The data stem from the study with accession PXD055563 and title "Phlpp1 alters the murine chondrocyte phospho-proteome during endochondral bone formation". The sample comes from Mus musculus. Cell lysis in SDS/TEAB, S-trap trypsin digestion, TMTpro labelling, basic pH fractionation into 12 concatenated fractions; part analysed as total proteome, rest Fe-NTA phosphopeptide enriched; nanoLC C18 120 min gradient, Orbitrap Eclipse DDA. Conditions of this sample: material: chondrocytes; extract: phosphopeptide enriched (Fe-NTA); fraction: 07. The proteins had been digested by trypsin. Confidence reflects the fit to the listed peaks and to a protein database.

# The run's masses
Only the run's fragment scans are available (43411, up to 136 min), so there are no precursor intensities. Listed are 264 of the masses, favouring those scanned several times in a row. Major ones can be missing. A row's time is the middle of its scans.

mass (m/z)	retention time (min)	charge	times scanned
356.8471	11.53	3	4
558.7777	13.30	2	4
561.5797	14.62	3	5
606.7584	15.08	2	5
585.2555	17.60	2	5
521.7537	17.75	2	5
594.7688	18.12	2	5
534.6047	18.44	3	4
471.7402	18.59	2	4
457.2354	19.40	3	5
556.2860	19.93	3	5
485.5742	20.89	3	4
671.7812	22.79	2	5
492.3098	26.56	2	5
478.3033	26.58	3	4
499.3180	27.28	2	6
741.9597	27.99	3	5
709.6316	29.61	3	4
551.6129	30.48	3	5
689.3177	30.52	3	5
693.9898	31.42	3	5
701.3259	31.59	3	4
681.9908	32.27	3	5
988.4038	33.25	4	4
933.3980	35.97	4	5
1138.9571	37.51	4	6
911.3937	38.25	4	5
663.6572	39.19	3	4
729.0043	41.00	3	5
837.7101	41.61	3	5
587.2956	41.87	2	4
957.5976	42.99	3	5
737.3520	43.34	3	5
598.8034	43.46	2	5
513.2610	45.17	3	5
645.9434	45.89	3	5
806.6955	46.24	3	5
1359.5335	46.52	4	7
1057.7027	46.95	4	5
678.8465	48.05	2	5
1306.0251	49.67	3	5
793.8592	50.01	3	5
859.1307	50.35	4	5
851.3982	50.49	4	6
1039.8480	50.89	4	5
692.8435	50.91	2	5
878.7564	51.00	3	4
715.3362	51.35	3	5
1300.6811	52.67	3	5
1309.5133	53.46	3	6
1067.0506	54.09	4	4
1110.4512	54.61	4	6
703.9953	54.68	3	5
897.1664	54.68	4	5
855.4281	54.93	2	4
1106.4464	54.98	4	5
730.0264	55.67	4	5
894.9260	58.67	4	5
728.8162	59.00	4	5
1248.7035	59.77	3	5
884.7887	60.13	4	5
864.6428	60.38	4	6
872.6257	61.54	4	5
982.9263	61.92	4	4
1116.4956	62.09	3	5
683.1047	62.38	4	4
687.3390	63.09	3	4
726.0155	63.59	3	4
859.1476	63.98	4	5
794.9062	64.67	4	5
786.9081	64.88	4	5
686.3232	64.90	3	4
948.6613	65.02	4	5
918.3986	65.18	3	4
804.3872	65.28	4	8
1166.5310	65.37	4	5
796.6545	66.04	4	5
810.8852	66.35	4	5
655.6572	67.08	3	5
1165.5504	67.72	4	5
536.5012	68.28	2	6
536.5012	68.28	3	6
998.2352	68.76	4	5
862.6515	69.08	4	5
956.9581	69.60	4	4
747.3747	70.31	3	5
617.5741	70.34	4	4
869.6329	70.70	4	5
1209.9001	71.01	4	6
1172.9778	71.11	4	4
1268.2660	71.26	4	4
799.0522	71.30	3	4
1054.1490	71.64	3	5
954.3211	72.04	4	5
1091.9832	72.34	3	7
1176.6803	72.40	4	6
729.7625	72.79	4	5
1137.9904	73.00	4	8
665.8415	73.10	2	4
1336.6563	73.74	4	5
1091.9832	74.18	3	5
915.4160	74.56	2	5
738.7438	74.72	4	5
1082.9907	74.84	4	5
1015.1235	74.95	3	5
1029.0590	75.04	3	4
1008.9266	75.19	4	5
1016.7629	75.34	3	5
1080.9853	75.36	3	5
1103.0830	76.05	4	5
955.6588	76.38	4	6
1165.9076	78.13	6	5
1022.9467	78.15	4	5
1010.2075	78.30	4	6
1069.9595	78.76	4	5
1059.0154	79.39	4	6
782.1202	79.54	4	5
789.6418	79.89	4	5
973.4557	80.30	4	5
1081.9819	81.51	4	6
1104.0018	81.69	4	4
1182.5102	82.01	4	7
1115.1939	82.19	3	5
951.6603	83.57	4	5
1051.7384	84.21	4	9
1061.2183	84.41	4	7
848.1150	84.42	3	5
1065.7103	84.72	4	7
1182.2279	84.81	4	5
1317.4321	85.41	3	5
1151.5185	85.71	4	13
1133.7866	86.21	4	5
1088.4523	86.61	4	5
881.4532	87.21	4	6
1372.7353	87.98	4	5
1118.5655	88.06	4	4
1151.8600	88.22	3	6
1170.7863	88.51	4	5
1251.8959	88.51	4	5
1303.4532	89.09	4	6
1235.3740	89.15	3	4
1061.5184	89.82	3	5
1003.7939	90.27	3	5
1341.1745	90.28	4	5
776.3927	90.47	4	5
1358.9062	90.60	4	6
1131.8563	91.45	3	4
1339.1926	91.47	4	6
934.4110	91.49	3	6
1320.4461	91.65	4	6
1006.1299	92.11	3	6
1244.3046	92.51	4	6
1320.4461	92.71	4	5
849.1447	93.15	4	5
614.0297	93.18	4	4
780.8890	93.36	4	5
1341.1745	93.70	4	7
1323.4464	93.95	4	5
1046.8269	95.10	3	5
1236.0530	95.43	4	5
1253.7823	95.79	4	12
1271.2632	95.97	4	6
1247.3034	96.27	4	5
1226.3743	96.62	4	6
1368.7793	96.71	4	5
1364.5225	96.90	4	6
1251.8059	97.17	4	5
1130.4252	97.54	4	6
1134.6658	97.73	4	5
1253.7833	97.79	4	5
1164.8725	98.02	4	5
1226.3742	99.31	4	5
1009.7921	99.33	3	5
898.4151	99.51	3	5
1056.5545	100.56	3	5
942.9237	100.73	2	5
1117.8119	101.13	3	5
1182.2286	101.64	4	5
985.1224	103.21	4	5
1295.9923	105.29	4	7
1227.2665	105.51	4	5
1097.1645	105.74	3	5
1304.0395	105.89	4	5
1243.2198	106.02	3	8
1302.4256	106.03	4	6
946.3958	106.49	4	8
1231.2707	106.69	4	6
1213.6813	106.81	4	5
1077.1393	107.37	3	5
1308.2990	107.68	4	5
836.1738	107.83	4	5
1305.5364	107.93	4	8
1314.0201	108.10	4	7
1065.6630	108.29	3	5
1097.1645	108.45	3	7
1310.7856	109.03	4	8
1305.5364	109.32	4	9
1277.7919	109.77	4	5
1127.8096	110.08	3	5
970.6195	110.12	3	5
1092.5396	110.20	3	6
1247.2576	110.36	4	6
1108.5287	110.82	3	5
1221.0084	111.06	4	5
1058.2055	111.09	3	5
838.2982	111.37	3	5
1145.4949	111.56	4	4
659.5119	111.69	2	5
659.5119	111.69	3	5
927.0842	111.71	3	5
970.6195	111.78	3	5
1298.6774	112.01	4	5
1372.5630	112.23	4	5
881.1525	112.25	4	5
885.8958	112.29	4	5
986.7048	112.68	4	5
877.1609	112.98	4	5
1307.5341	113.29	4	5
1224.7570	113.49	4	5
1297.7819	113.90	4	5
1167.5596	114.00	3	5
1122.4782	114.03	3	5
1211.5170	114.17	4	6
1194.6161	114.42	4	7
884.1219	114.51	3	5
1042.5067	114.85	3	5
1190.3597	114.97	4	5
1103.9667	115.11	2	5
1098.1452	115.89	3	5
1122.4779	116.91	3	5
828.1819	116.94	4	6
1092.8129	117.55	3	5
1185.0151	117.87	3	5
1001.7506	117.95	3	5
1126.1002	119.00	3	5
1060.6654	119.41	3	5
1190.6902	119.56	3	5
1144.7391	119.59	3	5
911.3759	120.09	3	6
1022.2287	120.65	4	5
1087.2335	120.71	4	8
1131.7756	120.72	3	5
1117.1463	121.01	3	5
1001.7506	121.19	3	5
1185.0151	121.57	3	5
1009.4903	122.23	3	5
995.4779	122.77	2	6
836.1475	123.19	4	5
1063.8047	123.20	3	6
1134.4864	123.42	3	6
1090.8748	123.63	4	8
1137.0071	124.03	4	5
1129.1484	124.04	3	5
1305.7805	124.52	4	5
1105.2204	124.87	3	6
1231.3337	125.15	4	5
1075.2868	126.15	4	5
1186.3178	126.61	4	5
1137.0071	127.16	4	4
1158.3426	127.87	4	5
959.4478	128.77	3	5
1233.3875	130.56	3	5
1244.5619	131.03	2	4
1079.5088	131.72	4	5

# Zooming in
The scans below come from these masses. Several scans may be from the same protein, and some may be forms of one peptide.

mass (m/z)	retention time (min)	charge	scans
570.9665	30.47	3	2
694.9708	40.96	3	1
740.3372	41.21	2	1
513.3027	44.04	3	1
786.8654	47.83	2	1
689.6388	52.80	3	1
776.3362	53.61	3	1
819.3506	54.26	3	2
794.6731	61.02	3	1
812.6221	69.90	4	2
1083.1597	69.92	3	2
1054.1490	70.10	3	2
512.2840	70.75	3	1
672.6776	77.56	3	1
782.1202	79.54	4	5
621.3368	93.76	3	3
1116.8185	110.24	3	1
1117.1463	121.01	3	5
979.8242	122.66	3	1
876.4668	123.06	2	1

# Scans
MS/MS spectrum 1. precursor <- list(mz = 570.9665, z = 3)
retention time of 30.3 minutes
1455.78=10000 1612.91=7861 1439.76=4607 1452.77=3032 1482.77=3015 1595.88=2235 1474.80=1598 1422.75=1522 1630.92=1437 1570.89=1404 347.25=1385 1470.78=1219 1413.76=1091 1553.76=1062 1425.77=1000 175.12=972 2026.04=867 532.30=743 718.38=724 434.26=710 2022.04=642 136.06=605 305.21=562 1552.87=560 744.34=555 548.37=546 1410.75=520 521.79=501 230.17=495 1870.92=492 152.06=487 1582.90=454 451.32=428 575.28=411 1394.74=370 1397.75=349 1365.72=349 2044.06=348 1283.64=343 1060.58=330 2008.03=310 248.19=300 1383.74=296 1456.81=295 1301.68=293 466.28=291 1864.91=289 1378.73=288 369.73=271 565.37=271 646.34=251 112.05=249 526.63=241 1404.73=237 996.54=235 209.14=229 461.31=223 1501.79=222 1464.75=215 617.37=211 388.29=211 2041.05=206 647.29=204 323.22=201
Assignments:
175.12,y1
369.73,y3++
434.26,y4++
996.54,y5
461.31,b1
617.37,b3-H3PO4
305.21,tag ion
Potential peptides:
* (tmtpro)-RS(ph)SEEMK(tmtpro)R, probability 50%
* (tmtpro)-RSS(ph)EEMK(tmtpro)R, probability 40%
The peaks do not settle the modification site.
Source protein: Cytospin-A (Specc1l, Q2KN98)

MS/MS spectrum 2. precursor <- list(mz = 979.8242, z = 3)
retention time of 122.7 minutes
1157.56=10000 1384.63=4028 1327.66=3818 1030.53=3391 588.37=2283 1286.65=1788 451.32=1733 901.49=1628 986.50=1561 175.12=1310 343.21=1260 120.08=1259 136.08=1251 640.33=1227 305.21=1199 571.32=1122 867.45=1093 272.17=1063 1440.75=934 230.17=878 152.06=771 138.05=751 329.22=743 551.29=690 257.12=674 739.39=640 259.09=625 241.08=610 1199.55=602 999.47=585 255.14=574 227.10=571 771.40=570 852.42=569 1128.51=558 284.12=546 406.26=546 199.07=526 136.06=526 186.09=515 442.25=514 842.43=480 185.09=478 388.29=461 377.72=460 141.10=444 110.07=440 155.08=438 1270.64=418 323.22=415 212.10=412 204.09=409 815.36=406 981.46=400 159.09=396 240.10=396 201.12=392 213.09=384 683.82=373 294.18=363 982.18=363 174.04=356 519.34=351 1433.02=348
Assignments:
175.12,y1
272.17,y2
343.21,y3
571.32,y5
771.40,y7
842.43,y8
1157.56,y11
1270.64,y12
1327.66,y13
1440.75,y14
406.26,b1
519.34,b2
999.47,b6
1128.51,b7
1199.55,b8
1384.63,b10
255.14,y2-NH3
588.37,b3-H3PO4
852.42,b5-H2O
901.49,b6-H3PO4
981.46,b6-H2O
1030.53,b7-H3PO4
1286.65,b10-H3PO4
185.09,internal PS
186.09,internal QG
241.08,internal EE-H2O
257.12,internal AQG
259.09,internal EE
305.21,tag ion
Potential peptides:
* (tmtpro)-TLS(ph)PSEEAQGLLGLPSMAAEVEAPR, probability 99%
Source protein: 3',5'-cyclic-AMP phosphodiesterase 4A (Pde4a, O89084)

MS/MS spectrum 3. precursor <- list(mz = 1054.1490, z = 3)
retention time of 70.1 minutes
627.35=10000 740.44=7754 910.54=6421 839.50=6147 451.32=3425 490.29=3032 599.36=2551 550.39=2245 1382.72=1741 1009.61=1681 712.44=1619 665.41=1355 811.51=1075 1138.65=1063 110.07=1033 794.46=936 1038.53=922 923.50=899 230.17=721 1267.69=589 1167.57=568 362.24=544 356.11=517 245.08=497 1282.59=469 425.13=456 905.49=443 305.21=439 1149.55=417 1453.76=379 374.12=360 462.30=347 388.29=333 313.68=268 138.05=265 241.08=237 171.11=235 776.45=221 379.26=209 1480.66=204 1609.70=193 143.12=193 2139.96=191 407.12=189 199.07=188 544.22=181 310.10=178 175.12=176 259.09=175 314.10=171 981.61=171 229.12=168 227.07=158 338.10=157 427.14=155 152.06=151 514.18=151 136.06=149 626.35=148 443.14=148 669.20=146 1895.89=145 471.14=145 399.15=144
Assignments:
451.32,y1
550.39,y2
665.41,y3
794.46,y4
923.50,y5
1038.53,y6
1167.57,y7
1282.59,y8
362.24,b1
490.29,b2
627.35,b3
740.44,b4
839.50,b5
910.54,b6
1009.61,b7
1138.65,b8
1267.69,b9
1382.72,b10
1453.76,b11
776.45,y4-H2O
905.49,y5-H2O
1149.55,y7-H2O
1480.66,y10-H3PO4
1609.70,y11-H3PO4
1895.89,b15-H3PO4
2139.96,b17-H3PO4
462.30,a2
599.36,a3
712.44,a4
811.51,a5
981.61,a7
143.12,internal VA-CO
171.11,internal VA
227.07,internal ED-H2O
229.12,internal VE
241.08,internal EE-H2O
245.08,internal ED
259.09,internal EE
356.11,internal EED-H2O
374.12,internal EED
110.07,Imm-H
305.21,tag ion
Potential peptides:
* (tmtpro)-GQHLVAVEEDAES(ph)EDEDEEDVK(tmtpro), probability 99%
Source protein: Nucleophosmin (Npm1, Q61937)

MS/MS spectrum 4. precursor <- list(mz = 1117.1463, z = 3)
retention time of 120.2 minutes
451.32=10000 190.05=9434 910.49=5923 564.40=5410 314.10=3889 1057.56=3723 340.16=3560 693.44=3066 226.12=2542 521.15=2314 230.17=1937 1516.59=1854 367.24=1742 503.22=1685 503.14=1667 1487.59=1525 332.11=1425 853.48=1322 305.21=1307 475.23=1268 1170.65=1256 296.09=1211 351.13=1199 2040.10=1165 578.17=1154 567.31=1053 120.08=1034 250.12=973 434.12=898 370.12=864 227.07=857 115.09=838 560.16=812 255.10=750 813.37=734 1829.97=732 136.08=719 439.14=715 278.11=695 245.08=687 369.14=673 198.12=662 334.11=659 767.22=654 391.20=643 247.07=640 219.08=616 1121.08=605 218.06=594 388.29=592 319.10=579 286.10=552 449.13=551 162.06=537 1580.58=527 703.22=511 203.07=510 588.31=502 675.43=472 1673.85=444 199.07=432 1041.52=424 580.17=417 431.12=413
Assignments:
451.32,y1
564.40,y2
693.44,y3
853.48,y4
910.49,y5
1057.56,y6
1170.65,y7
190.05,b1
319.10,b2
434.12,b3
521.15,b4
767.22,b6
675.43,y3-H2O
255.10,b2-CH4SO
370.12,b3-CH4SO
503.14,b4-H2O
703.22,b6-CH4SO
162.06,a1
198.12,internal PQ-CO
203.07,internal DS
218.06,internal GC(cam)
219.08,internal SM
226.12,internal PQ
227.07,internal ED-H2O
245.08,internal ED
247.07,internal MD
250.12,internal NY-CO
278.11,internal NY
314.10,internal EDS-H2O
332.11,internal EDS
334.11,internal DSM
340.16,internal PQN
367.24,internal PLR
391.20,internal NYL
449.13,internal DSMD
503.22,internal PQNY
120.08,Imm-F
136.08,Imm-Y
305.21,tag ion
Potential peptides:
* (ac)-M(ox)EDSMDMDMS(ph)PLRPQNYLFGC(cam)ELK(tmtpro), probability 95%
Source protein: Nucleophosmin (Npm1, Q61937)

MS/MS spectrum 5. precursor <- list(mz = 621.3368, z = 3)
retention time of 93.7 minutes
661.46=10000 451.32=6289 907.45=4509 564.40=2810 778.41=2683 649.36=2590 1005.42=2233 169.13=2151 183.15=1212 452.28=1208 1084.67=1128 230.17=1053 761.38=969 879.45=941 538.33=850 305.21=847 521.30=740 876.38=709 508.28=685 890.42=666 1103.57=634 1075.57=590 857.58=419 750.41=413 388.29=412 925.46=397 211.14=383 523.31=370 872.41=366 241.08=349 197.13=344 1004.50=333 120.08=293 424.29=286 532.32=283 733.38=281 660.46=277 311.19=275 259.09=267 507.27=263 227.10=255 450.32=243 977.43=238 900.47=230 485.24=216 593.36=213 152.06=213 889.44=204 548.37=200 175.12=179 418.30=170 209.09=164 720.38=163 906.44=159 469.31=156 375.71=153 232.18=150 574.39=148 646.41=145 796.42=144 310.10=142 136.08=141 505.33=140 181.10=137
Assignments:
451.32,y1
564.40,y2
661.46,y3
857.58,y5
452.28,b1
876.38,b4
1005.42,b5
521.30,b2-H3PO4
649.36,b3-H3PO4
778.41,b4-H3PO4
907.45,b5-H3PO4
1004.50,b6-H3PO4
1103.57,b7-H3PO4
424.29,a1
977.43,a5
169.13,internal PV-CO
183.15,internal PL-CO
197.13,internal PV
209.09,internal EP-H2O
211.14,internal PL
227.10,internal EP
241.08,internal EE-H2O
259.09,internal EE
120.08,Imm-F
305.21,tag ion
Potential peptides:
* (tmtpro)-FS(ph)QEEPVPLK(tmtpro), probability 99%
Source protein: MKIAA0218 protein (Tatdn2, Q571H2)

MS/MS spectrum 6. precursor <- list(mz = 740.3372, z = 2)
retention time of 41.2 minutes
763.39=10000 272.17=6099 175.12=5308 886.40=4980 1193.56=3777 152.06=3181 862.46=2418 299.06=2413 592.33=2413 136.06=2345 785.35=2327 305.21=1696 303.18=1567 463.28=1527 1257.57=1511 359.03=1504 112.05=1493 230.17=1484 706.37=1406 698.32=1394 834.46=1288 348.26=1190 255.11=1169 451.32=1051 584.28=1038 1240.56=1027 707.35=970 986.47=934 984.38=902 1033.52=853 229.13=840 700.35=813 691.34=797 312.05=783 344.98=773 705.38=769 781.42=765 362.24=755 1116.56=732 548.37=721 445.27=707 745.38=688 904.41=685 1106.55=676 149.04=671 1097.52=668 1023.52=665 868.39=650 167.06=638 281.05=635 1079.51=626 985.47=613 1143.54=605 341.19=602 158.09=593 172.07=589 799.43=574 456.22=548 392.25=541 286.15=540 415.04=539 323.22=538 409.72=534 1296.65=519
Assignments: nothing assigned
Potential peptides: unassigned

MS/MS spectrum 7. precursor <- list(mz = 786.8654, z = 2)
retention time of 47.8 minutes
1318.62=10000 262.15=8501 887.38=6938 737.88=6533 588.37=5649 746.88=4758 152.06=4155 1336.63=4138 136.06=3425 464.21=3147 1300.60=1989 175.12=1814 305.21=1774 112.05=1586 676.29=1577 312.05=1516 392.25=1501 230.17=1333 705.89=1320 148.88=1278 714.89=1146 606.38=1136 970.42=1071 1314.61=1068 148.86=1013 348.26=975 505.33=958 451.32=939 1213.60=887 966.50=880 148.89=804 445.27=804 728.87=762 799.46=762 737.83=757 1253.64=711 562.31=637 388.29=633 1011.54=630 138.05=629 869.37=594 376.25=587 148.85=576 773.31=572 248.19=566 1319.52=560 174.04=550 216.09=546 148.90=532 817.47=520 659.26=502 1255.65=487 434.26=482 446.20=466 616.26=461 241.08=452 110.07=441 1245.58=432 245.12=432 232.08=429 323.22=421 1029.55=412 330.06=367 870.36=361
Assignments:
175.12,y1
262.15,y2
464.21,y4
676.29,y6
887.38,y8
392.25,b1
505.33,b2
245.12,y2-NH3
446.20,y4-H2O
659.26,y6-NH3
773.31,y7-NH3
869.37,y8-H2O
870.36,y8-NH3
970.42,y9-H3PO4
588.37,b3-H3PO4
799.46,b5-H3PO4
1011.54,b7-H3PO4
1213.60,b9-H3PO4
737.88,prec-H3PO4++
305.21,tag ion
Potential peptides:
* (tmtpro)-SLT(ph)PNPDSDSR, probability 99%
Source protein: Isoform 1 of Uracil-DNA glycosylase (Ung, P97931-2)

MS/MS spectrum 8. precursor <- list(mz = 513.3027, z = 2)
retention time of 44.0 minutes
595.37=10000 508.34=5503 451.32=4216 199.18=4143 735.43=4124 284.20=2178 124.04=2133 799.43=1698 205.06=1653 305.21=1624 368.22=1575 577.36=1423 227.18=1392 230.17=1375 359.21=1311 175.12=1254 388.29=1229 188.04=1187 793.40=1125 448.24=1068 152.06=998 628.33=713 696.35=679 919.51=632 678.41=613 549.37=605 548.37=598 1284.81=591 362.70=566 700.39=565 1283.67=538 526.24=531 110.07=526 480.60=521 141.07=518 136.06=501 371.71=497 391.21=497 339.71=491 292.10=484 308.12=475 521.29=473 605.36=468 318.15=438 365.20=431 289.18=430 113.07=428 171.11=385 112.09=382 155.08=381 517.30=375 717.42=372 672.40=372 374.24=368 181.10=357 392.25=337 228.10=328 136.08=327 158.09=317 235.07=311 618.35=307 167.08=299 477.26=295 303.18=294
Assignments:
451.32,y1
508.34,y2
595.37,y3
371.71,y4++
799.43,y5
227.18,b2
284.20,b3
577.36,y3-H2O
678.41,y4-CH4SO
339.71,y4-CH4SO++
362.70,y4-H2O++
735.43,y5-CH4SO
391.21,y5-H2O++
199.18,a2
171.11,internal LG
205.06,internal GM(ox)
235.07,internal M(ox)S
292.10,internal GM(ox)S
318.15,internal LGM(ox)
305.21,tag ion
Potential peptides:
* LLGM(ox)SGK(tmtpro), probability 98%
Source protein: Nucleophosmin (Npm1, Q61937)

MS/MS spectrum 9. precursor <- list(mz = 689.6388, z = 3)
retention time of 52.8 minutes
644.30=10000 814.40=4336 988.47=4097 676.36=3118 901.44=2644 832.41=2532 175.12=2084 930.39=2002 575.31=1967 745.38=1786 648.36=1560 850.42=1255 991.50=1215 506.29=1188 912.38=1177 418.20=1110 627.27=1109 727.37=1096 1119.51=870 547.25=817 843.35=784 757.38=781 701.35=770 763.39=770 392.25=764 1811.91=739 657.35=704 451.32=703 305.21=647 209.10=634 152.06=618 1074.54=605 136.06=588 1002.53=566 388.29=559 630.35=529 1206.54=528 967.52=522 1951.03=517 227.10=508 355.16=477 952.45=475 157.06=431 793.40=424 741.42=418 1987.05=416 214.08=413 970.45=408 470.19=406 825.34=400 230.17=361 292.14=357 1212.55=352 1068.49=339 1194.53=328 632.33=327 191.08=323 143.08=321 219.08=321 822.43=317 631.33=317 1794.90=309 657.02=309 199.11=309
Assignments:
175.12,y1
418.20,y3
547.25,y4
644.30,y5
757.38,y6
814.40,y7
901.44,y8
988.47,y9
1119.51,y10
1206.54,y11
392.25,b1
506.29,b2
627.27,y5-NH3
970.45,y9-H2O
575.31,b3-H3PO4
676.36,b4-H3PO4
763.39,b5-H3PO4
843.35,b5-H2O
850.42,b6-H3PO4
930.39,b6-H2O
1068.49,b8-H3PO4
1212.55,b10-H3PO4
191.08,internal SM-CO
199.11,internal PE-CO
219.08,internal SM
227.10,internal PE
355.16,internal PEQ
470.19,internal PEQD
305.21,tag ion
Potential peptides:
* (tmtpro)-SNS(ph)TSSMSSGLPEQDR, probability 90%
Source protein: Tyrosine-protein kinase ABL2 (Abl2, Q4JIM5)

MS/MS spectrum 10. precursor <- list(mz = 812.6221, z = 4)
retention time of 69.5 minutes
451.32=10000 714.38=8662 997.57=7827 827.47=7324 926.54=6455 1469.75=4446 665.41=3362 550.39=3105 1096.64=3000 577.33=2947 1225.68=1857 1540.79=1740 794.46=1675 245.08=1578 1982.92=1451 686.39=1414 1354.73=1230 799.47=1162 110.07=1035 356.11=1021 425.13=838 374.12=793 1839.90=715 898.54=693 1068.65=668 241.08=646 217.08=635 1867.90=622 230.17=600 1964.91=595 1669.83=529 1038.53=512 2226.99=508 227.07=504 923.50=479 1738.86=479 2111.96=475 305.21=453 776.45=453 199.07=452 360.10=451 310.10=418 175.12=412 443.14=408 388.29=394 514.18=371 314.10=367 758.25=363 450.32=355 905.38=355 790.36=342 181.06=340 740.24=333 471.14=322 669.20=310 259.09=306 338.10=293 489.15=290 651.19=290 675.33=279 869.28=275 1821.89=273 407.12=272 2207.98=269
Against scan 3, this peptide measures about 87.03 Da heavier. The peaks in common include that scan's y1, y2, y3, y4, y5 and y6. Shifted by that mass: that scan's b2 to 577.33 (b3 here), b3 to 714.38 (b4 here), b4 to 827.47 (b5 here), b5 to 926.54 (b6 here), b6 to 997.57 (b7 here).
Assignments:
451.32,y1
550.39,y2
665.41,y3
794.46,y4
923.50,y5
1038.53,y6
577.33,b3
714.38,b4
827.47,b5
926.54,b6
997.57,b7
1096.64,b8
1225.68,b9
1354.73,b10
1469.75,b11
1540.79,b12
1669.83,b13
776.45,y4-H2O
1738.86,b14-H3PO4
1867.90,b15-H3PO4
1982.92,b16-H3PO4
2111.96,b17-H3PO4
2226.99,b18-H3PO4
686.39,a4
799.47,a5
898.54,a6
1068.65,a8
217.08,internal ED-CO
227.07,internal ED-H2O
241.08,internal EE-H2O
245.08,internal ED
259.09,internal EE
356.11,internal EED-H2O
360.10,internal DED
374.12,internal EED
489.15,internal EDED
110.07,Imm-H
305.21,tag ion
Potential peptides:
* (tmtpro)-SGQHLVAVEEDAES(ph)EDEDEEDVK(tmtpro), probability 99%
Source protein: Nucleophosmin (Npm1, Q61937)

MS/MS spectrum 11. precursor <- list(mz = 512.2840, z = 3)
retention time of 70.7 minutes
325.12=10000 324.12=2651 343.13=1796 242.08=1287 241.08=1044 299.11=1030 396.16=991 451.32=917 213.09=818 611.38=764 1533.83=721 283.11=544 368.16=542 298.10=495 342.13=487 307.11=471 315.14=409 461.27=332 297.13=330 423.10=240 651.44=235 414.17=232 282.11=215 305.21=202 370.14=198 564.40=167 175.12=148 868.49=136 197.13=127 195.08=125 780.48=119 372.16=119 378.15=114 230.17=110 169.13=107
Assignments:
451.32,y1
564.40,y2
651.44,y3
780.48,y4
461.27,b2-H3PO4
305.21,tag ion
Potential peptides:
* (tmtpro)-SS(ph)PVESLK(tmtpro), probability 70%
* (tmtpro)-S(ph)SPVESLK(tmtpro), probability 15%
The peaks do not settle the modification site.
Source protein: Eukaryotic translation initiation factor 4E transporter (Eif4enif1, Q9EST3)

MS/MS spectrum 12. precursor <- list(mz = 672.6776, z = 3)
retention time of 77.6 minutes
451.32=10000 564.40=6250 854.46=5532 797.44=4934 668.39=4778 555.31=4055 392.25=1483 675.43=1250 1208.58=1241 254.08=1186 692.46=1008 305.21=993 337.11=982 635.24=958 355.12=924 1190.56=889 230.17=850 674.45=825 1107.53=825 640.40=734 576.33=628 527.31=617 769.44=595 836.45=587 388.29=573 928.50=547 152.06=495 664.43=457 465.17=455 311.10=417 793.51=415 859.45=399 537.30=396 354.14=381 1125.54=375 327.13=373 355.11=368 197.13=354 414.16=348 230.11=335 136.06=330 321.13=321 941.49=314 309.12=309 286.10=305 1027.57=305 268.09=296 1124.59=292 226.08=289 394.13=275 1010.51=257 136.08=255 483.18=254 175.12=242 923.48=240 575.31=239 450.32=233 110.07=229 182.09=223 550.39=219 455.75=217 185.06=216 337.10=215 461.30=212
Assignments:
451.32,y1
564.40,y2
692.46,y3
793.51,y4
392.25,b1
555.31,b2
668.39,b3
797.44,b4
854.46,b5
941.49,b6
674.45,y3-H2O
675.43,y3-NH3
537.30,b2-H2O
836.45,b5-H2O
923.48,b6-H2O
1010.51,b7-H3PO4
1125.54,b8-H3PO4
527.31,a2
640.40,a3
769.44,a4
230.11,internal TQ
136.08,Imm-Y
305.21,tag ion
Potential peptides:
* (tmtpro)-SYLEGSS(ph)DTQLK(tmtpro), probability 95%
Source protein: Probable ATP-dependent RNA helicase DDX20 (Ddx20, Q9JJY4)

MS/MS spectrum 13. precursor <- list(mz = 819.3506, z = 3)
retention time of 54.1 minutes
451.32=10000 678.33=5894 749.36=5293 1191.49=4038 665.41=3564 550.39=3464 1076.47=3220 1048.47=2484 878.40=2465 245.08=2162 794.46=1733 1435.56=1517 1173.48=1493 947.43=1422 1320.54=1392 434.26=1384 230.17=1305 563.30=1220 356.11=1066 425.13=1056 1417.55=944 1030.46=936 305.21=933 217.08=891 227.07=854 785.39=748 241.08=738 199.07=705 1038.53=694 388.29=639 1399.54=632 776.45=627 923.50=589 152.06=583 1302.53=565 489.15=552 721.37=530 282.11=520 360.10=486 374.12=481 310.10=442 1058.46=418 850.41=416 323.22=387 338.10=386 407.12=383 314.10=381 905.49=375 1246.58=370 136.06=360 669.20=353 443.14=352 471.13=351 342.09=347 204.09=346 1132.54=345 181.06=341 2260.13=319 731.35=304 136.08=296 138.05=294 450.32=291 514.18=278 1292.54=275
Compared with scan 3, the neutral mass is about 704.40 Da lighter. Shared peaks include scan 3's y1, y2, y3, y4, y5 and y6. Shifted by that mass: scan 3's b8 to 434.26 (b1 here), b9 to 563.30 (b2 here), b10 to 678.33 (b3 here), b11 to 749.36 (b4 here).
Assignments:
451.32,y1
550.39,y2
665.41,y3
794.46,y4
923.50,y5
1038.53,y6
434.26,b1
563.30,b2
678.33,b3
749.36,b4
878.40,b5
776.45,y4-H2O
905.49,y5-H2O
731.35,b4-H2O
947.43,b6-H3PO4
1076.47,b7-H3PO4
1191.49,b8-H3PO4
1320.54,b9-H3PO4
1435.56,b10-H3PO4
721.37,a4
850.41,a5
217.08,internal ED-CO
227.07,internal ED-H2O
245.08,internal ED
342.09,internal DED-H2O
356.11,internal EDE-H2O
360.10,internal DED
374.12,internal EDE
489.15,internal EDED
305.21,tag ion
Potential peptides:
* (tmtpro)-EEDAES(ph)EDEDEEDVK(tmtpro), probability 99%
Source protein: Nucleophosmin (Npm1, Q61937)

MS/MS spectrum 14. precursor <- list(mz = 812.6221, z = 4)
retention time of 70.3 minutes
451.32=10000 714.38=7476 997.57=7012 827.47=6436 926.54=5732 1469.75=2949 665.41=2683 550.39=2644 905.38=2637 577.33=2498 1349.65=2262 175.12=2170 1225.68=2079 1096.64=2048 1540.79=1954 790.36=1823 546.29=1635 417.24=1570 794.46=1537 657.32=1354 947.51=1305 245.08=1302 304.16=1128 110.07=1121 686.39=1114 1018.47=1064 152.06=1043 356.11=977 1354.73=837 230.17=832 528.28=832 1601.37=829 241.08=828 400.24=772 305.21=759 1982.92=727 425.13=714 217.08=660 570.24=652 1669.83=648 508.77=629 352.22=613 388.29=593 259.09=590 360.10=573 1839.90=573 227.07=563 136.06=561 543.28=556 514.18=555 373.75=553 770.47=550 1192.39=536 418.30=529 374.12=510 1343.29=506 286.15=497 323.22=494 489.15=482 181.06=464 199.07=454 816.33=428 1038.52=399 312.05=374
Same precursor as scan 10. Recurring here: scan 10's b11, b12, b13, y1, y2, y3, y4 and y6.
Assignments:
451.32,y1
550.39,y2
665.41,y3
794.46,y4
1038.52,y6
577.33,b3
714.38,b4
827.47,b5
926.54,b6
997.57,b7
1096.64,b8
1225.68,b9
1354.73,b10
1469.75,b11
1540.79,b12
1669.83,b13
1982.92,b16-H3PO4
686.39,a4
217.08,internal ED-CO
227.07,internal ED-H2O
241.08,internal EE-H2O
245.08,internal ED
259.09,internal EE
356.11,internal EED-H2O
360.10,internal DED
374.12,internal EED
489.15,internal EDED
110.07,Imm-H
305.21,tag ion
Potential peptides:
* (tmtpro)-SGQHLVAVEEDAES(ph)EDEDEEDVK(tmtpro), probability 99%
Source protein: Nucleophosmin (Npm1, Q61937)

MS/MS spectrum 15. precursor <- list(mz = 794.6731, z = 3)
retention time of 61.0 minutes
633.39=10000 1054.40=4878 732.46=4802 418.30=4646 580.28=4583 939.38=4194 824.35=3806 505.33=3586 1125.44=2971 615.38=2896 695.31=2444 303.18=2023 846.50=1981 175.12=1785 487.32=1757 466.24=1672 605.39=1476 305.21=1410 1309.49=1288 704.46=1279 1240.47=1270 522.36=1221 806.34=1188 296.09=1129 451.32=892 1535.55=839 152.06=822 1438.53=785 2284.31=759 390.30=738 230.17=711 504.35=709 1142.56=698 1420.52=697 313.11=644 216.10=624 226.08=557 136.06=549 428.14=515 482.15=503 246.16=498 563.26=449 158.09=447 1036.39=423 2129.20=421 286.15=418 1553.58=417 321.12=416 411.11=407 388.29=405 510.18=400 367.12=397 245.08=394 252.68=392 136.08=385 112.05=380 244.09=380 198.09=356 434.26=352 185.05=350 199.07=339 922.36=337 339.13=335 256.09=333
Assignments:
175.12,y1
246.16,y2
303.18,y3
466.24,y4
580.28,y5
695.31,y6
824.35,y7
939.38,y8
1054.40,y9
1125.44,y10
1240.47,y11
418.30,b1
505.33,b2
633.39,b3
732.46,b4
846.50,b5
158.09,y1-NH3
286.15,y3-NH3
563.26,y5-NH3
806.34,y7-H2O
922.36,y8-NH3
1036.39,y9-H2O
1309.49,y12-H3PO4
1438.53,y13-H3PO4
487.32,b2-H2O
615.38,b3-H2O
390.30,a1
605.39,a3
704.46,a4
198.09,internal SQ-H2O
216.10,internal SQ
226.08,internal NE-H2O
244.09,internal NE
245.08,internal DE
136.08,Imm-Y
305.21,tag ion
Potential peptides:
* (tmtpro)-LSQVNES(ph)DADDEDNYGAR, probability 99%
Source protein: Protocadherin Fat 4 (Fat4, Q2PZL6)

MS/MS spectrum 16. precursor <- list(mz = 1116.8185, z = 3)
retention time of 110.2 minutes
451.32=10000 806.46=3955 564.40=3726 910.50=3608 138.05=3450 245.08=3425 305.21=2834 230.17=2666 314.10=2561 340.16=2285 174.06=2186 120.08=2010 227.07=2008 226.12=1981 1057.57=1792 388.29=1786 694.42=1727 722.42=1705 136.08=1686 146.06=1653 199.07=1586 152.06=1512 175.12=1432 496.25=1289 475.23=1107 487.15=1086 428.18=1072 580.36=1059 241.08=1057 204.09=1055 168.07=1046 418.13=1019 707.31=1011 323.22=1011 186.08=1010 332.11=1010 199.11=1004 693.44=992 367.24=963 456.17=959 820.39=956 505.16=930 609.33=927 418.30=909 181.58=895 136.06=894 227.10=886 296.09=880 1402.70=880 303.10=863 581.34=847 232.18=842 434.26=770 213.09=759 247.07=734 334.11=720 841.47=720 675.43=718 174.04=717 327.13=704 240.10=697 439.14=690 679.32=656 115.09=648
Assignments:
451.32,y1
564.40,y2
693.44,y3
910.50,y5
1057.57,y6
174.06,b1
303.10,b2
418.13,b3
505.16,b4
675.43,y3-H2O
487.15,b4-H2O
146.06,a1
314.10,internal EDS-H2O
332.11,internal EDS
334.11,internal DSM
340.16,internal PQN
367.24,internal PLR
120.08,Imm-F
136.08,Imm-Y
305.21,tag ion
Potential peptides:
* (ac)-MEDSMDMNM(ox)S(ph)PLRPQNYLFGC(cam)ELK(tmtpro), probability 35%
* (ac)-MEDSMDM(ox)NMS(ph)PLRPQNYLFGC(cam)ELK(tmtpro), probability 30%
* (ac)-MEDSM(ox)DMNMS(ph)PLRPQNYLFGC(cam)ELK(tmtpro), probability 20%
The peaks do not settle the modification site.
Source protein: a variant or close relative of Nucleophosmin (Npm1, Q61937)

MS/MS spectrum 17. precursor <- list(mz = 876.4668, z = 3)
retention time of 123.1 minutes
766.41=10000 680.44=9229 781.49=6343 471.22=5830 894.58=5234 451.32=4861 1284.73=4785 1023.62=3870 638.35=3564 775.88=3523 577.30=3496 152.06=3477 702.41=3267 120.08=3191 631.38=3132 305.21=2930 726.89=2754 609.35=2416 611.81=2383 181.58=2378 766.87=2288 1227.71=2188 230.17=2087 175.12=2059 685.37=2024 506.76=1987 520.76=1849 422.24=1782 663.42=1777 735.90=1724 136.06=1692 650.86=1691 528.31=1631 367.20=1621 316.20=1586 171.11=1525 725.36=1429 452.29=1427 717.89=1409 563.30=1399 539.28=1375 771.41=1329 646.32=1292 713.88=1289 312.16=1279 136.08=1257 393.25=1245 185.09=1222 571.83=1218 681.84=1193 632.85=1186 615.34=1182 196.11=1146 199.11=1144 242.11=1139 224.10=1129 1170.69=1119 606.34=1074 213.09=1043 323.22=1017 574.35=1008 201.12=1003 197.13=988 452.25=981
Assignments:
175.12,y1
680.44,y6
781.49,y7
894.58,y8
1023.62,y9
1170.69,y10
1227.71,y11
1284.73,y12
452.25,b1
539.28,b2
638.35,b3
766.41,b4
663.42,y6-NH3
574.35,b3-CH4SO
702.41,b4-CH4SO
393.25,internal PPVV
120.08,Imm-F
305.21,tag ion
Potential peptides:
* (tmtpro)-M(ox)SVQPTVS(ph)LGGFEITPPVVLR, probability 50%
* (tmtpro)-M(ox)SVQPT(ph)VSLGGFEITPPVVLR, probability 45%
The peaks do not settle the modification site.
Source protein: Nucleophosmin (Npm1, Q61937)

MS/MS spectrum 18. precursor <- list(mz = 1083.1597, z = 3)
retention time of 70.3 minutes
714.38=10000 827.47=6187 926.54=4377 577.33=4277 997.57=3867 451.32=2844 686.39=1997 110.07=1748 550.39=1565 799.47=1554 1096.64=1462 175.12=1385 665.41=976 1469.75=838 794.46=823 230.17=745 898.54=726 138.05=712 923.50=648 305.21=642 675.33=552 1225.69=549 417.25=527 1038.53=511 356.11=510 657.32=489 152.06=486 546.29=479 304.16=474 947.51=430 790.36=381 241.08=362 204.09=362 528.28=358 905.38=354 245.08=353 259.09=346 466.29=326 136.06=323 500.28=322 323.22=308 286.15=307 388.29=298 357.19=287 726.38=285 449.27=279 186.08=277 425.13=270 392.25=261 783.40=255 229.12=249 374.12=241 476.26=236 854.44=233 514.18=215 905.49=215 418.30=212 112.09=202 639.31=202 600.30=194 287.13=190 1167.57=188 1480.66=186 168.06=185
The same neutral mass as scan 10, at another charge. The peaks in common include that scan's b9, b11, y1, y2, y3, y4, y5 and y6.
Assignments:
451.32,y1
550.39,y2
665.41,y3
794.46,y4
923.50,y5
1038.53,y6
1167.57,y7
392.25,b1
449.27,b2
577.33,b3
714.38,b4
827.47,b5
926.54,b6
997.57,b7
1096.64,b8
1225.69,b9
1469.75,b11
905.49,y5-H2O
1480.66,y10-H3PO4
726.38,b11-H2O++
686.39,a4
799.47,a5
898.54,a6
229.12,internal VE
241.08,internal EE-H2O
245.08,internal ED
259.09,internal EE
356.11,internal EED-H2O
374.12,internal EED
110.07,Imm-H
305.21,tag ion
Potential peptides:
* (tmtpro)-SGQHLVAVEEDAES(ph)EDEDEEDVK(tmtpro), probability 99%
Source protein: Nucleophosmin (Npm1, Q61937)

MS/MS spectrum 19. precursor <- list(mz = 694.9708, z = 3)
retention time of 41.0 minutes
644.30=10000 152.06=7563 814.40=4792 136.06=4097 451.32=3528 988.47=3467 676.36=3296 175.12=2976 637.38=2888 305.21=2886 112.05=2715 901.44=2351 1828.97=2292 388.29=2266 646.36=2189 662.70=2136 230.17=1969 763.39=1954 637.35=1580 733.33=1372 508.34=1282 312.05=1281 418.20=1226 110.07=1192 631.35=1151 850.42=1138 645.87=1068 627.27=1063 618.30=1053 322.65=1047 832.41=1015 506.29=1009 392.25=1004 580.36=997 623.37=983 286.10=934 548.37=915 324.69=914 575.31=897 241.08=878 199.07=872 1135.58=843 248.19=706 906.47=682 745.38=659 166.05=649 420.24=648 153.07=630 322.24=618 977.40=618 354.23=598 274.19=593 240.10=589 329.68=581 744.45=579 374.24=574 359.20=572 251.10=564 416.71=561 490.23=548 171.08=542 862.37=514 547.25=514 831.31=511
Relative to scan 9, the neutral mass is about 16.00 Da heavier. Recurring here: scan 9's b2, y1, y3, y4, y5, y7, y8 and y9.
Assignments:
175.12,y1
418.20,y3
547.25,y4
644.30,y5
322.65,y5++
814.40,y7
901.44,y8
988.47,y9
392.25,b1
506.29,b2
627.27,y5-NH3
575.31,b3-H3PO4
676.36,b4-H3PO4
763.39,b5-H3PO4
850.42,b6-H3PO4
305.21,tag ion
Potential peptides:
* (tmtpro)-SNS(ph)TSSM(ox)SSGLPEQDR, probability 65%
* (tmtpro)-SNSTS(ph)SM(ox)SSGLPEQDR, probability 15%
* (tmtpro)-SNST(ph)SSM(ox)SSGLPEQDR, probability 10%
* (tmtpro)-SNSTSS(ph)M(ox)SSGLPEQDR, probability 10%
The peaks do not settle the modification site.
Source protein: Tyrosine-protein kinase ABL2 (Abl2, Q4JIM5)

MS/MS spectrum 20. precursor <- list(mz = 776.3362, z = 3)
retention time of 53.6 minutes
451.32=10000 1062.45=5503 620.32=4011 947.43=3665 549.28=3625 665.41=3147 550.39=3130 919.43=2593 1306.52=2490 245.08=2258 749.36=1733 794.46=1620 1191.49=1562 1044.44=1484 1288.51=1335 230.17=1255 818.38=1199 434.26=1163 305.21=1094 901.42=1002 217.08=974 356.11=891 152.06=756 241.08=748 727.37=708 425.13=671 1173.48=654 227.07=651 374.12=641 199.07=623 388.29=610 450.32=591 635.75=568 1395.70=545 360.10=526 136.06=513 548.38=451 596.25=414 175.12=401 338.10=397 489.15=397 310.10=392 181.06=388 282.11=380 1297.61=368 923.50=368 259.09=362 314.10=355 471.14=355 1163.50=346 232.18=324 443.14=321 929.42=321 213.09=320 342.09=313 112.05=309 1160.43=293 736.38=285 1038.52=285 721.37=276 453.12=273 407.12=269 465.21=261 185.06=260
Compared with scan 13, the neutral mass is about 129.04 Da lighter. Shared peaks include scan 13's b1, y1, y2, y3, y4, y5 and y6. Moved by the same mass: that scan's b3 to 549.28 (b2 here), b4 to 620.32 (b3 here), b5 to 749.36 (b4 here).
Assignments:
451.32,y1
550.39,y2
665.41,y3
794.46,y4
923.50,y5
1038.52,y6
434.26,b1
549.28,b2
620.32,b3
749.36,b4
1160.43,b7
818.38,b5-H3PO4
947.43,b6-H3PO4
1062.45,b7-H3PO4
1191.49,b8-H3PO4
1306.52,b9-H3PO4
721.37,a4
217.08,internal ED-CO
227.07,internal ED-H2O
241.08,internal EE-H2O
245.08,internal ED
259.09,internal EE
342.09,internal DED-H2O
356.11,internal EDE-H2O
360.10,internal DED
374.12,internal EDE
489.15,internal EDED
305.21,tag ion
Potential peptides:
* (tmtpro)-EDAES(ph)EDEDEEDVK(tmtpro), probability 99%
Source protein: Nucleophosmin (Npm1, Q61937)

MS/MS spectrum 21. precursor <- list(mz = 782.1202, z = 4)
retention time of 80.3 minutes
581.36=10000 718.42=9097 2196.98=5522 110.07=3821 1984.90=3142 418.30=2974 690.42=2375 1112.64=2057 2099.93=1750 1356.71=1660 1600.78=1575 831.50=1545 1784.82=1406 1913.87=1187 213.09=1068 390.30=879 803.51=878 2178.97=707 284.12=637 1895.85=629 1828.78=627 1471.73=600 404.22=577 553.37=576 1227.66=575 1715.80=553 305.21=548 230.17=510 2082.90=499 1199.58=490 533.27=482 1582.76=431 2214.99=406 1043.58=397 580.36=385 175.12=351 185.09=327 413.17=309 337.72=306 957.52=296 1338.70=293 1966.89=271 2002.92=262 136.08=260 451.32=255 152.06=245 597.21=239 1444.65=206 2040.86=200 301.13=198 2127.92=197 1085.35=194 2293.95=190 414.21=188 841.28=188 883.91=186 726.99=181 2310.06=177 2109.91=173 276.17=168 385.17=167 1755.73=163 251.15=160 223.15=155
Assignments:
175.12,y1
276.17,y2
404.22,y3
533.27,y4
1112.64,y6
1227.66,y7
1356.71,y8
1471.73,y9
1600.78,y10
1715.80,y11
418.30,b1
581.36,b2
718.42,b3
831.50,b4
1043.58,b6
1338.70,y8-H2O
1582.76,y10-H2O
1784.82,y12-H3PO4
1913.87,y13-H3PO4
1984.90,y14-H3PO4
2099.93,y15-H3PO4
2196.98,y16-H3PO4
2310.06,y17-H3PO4
390.30,a1
553.37,a2
690.42,a3
803.51,a4
185.09,internal PD-CO
213.09,internal PD
223.15,internal HL-CO
251.15,internal HL
284.12,internal PDA
301.13,internal YH
413.17,internal PDAE
414.21,internal YHL
110.07,Imm-H
136.08,Imm-Y
305.21,tag ion
Potential peptides:
* (tmtpro)-IYHLPDAES(ph)DEDEDFK(tmtpro)EQTR, probability 99%
Source protein: Septin-2 (Septin2, P42208)

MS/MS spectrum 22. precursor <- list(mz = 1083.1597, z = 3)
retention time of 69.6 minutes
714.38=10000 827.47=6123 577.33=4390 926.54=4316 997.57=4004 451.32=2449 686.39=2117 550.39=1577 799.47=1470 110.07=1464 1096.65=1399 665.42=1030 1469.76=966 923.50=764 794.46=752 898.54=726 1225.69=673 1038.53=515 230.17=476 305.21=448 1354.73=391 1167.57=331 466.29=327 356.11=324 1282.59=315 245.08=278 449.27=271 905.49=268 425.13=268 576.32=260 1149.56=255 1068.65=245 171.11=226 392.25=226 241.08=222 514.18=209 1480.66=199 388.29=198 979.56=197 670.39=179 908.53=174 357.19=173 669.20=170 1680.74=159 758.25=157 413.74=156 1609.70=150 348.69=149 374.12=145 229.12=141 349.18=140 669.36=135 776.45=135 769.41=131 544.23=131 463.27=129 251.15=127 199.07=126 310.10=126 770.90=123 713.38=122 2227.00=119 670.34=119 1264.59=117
Same precursor as scan 18. Recurring here: scan 18's b11, y1, y2, y3, y4, y5, y6 and y7.
Assignments:
451.32,y1
550.39,y2
665.42,y3
794.46,y4
923.50,y5
1038.53,y6
1167.57,y7
1282.59,y8
392.25,b1
449.27,b2
577.33,b3
714.38,b4
827.47,b5
926.54,b6
997.57,b7
1096.65,b8
1225.69,b9
1354.73,b10
1469.76,b11
770.90,b12++
776.45,y4-H2O
905.49,y5-H2O
1149.56,y7-H2O
1264.59,y8-H2O
1480.66,y10-H3PO4
1609.70,y11-H3PO4
1680.74,y12-H3PO4
348.69,b4-H2O++
349.18,b4-NH3++
908.53,b6-H2O
979.56,b7-H2O
2227.00,b18-H3PO4
686.39,a4
799.47,a5
898.54,a6
1068.65,a8
171.11,internal VA
229.12,internal VE
245.08,internal ED
251.15,internal HL
356.11,internal EED-H2O
374.12,internal EED
110.07,Imm-H
305.21,tag ion
Potential peptides:
* (tmtpro)-SGQHLVAVEEDAES(ph)EDEDEEDVK(tmtpro), probability 99%
Source protein: Nucleophosmin (Npm1, Q61937)

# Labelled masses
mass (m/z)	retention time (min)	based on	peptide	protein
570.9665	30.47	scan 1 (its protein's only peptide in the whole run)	(tmtpro)-RS(ph)SEEMK(tmtpro)R (site uncertain)	Specc1l (rests on one peptide)
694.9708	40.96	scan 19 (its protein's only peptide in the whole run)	(tmtpro)-SNS(ph)TSSM(ox)SSGLPEQDR (site uncertain)	Abl2 (rests on one peptide)
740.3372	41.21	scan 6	unknown	-
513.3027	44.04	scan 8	LLGM(ox)SGK(tmtpro)	Npm1
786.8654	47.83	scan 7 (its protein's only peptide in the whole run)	(tmtpro)-SLT(ph)PNPDSDSR	Ung (rests on one peptide)
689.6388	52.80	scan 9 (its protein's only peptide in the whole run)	(tmtpro)-SNS(ph)TSSMSSGLPEQDR	Abl2 (rests on one peptide)
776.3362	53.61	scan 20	(tmtpro)-EDAES(ph)EDEDEEDVK(tmtpro)	Npm1
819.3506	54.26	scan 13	(tmtpro)-EEDAES(ph)EDEDEEDVK(tmtpro)	Npm1
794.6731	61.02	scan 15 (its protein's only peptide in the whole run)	(tmtpro)-LSQVNES(ph)DADDEDNYGAR	Fat4 (rests on one peptide)
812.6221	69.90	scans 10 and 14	(tmtpro)-SGQHLVAVEEDAES(ph)EDEDEEDVK(tmtpro)	Npm1
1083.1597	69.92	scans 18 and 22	(tmtpro)-SGQHLVAVEEDAES(ph)EDEDEEDVK(tmtpro)	Npm1
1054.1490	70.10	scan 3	(tmtpro)-GQHLVAVEEDAES(ph)EDEDEEDVK(tmtpro)	Npm1
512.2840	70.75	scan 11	(tmtpro)-SS(ph)PVESLK(tmtpro) (site uncertain)	Eif4enif1
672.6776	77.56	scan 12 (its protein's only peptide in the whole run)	(tmtpro)-SYLEGSS(ph)DTQLK(tmtpro)	Ddx20 (rests on one peptide)
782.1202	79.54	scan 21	(tmtpro)-IYHLPDAES(ph)DEDEDFK(tmtpro)EQTR	Septin2
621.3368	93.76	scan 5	(tmtpro)-FS(ph)QEEPVPLK(tmtpro)	Tatdn2
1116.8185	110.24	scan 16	(ac)-MEDSMDMNM(ox)S(ph)PLRPQNYLFGC(cam)ELK(tmtpro) (site uncertain)	a variant or close relative of Npm1
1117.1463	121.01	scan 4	(ac)-M(ox)EDSMDMDMS(ph)PLRPQNYLFGC(cam)ELK(tmtpro)	Npm1
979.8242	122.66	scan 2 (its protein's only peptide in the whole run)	(tmtpro)-TLS(ph)PSEEAQGLLGLPSMAAEVEAPR	Pde4a (rests on one peptide)
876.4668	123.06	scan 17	(tmtpro)-M(ox)SVQPTVS(ph)LGGFEITPPVVLR (site uncertain)	Npm1

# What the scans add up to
- Scans 3, 4, 8, 10, 13, 14, 16, 17, 18, 20 and 22: 8 peptides of Nucleophosmin (Npm1, Q61937) or of its close relatives.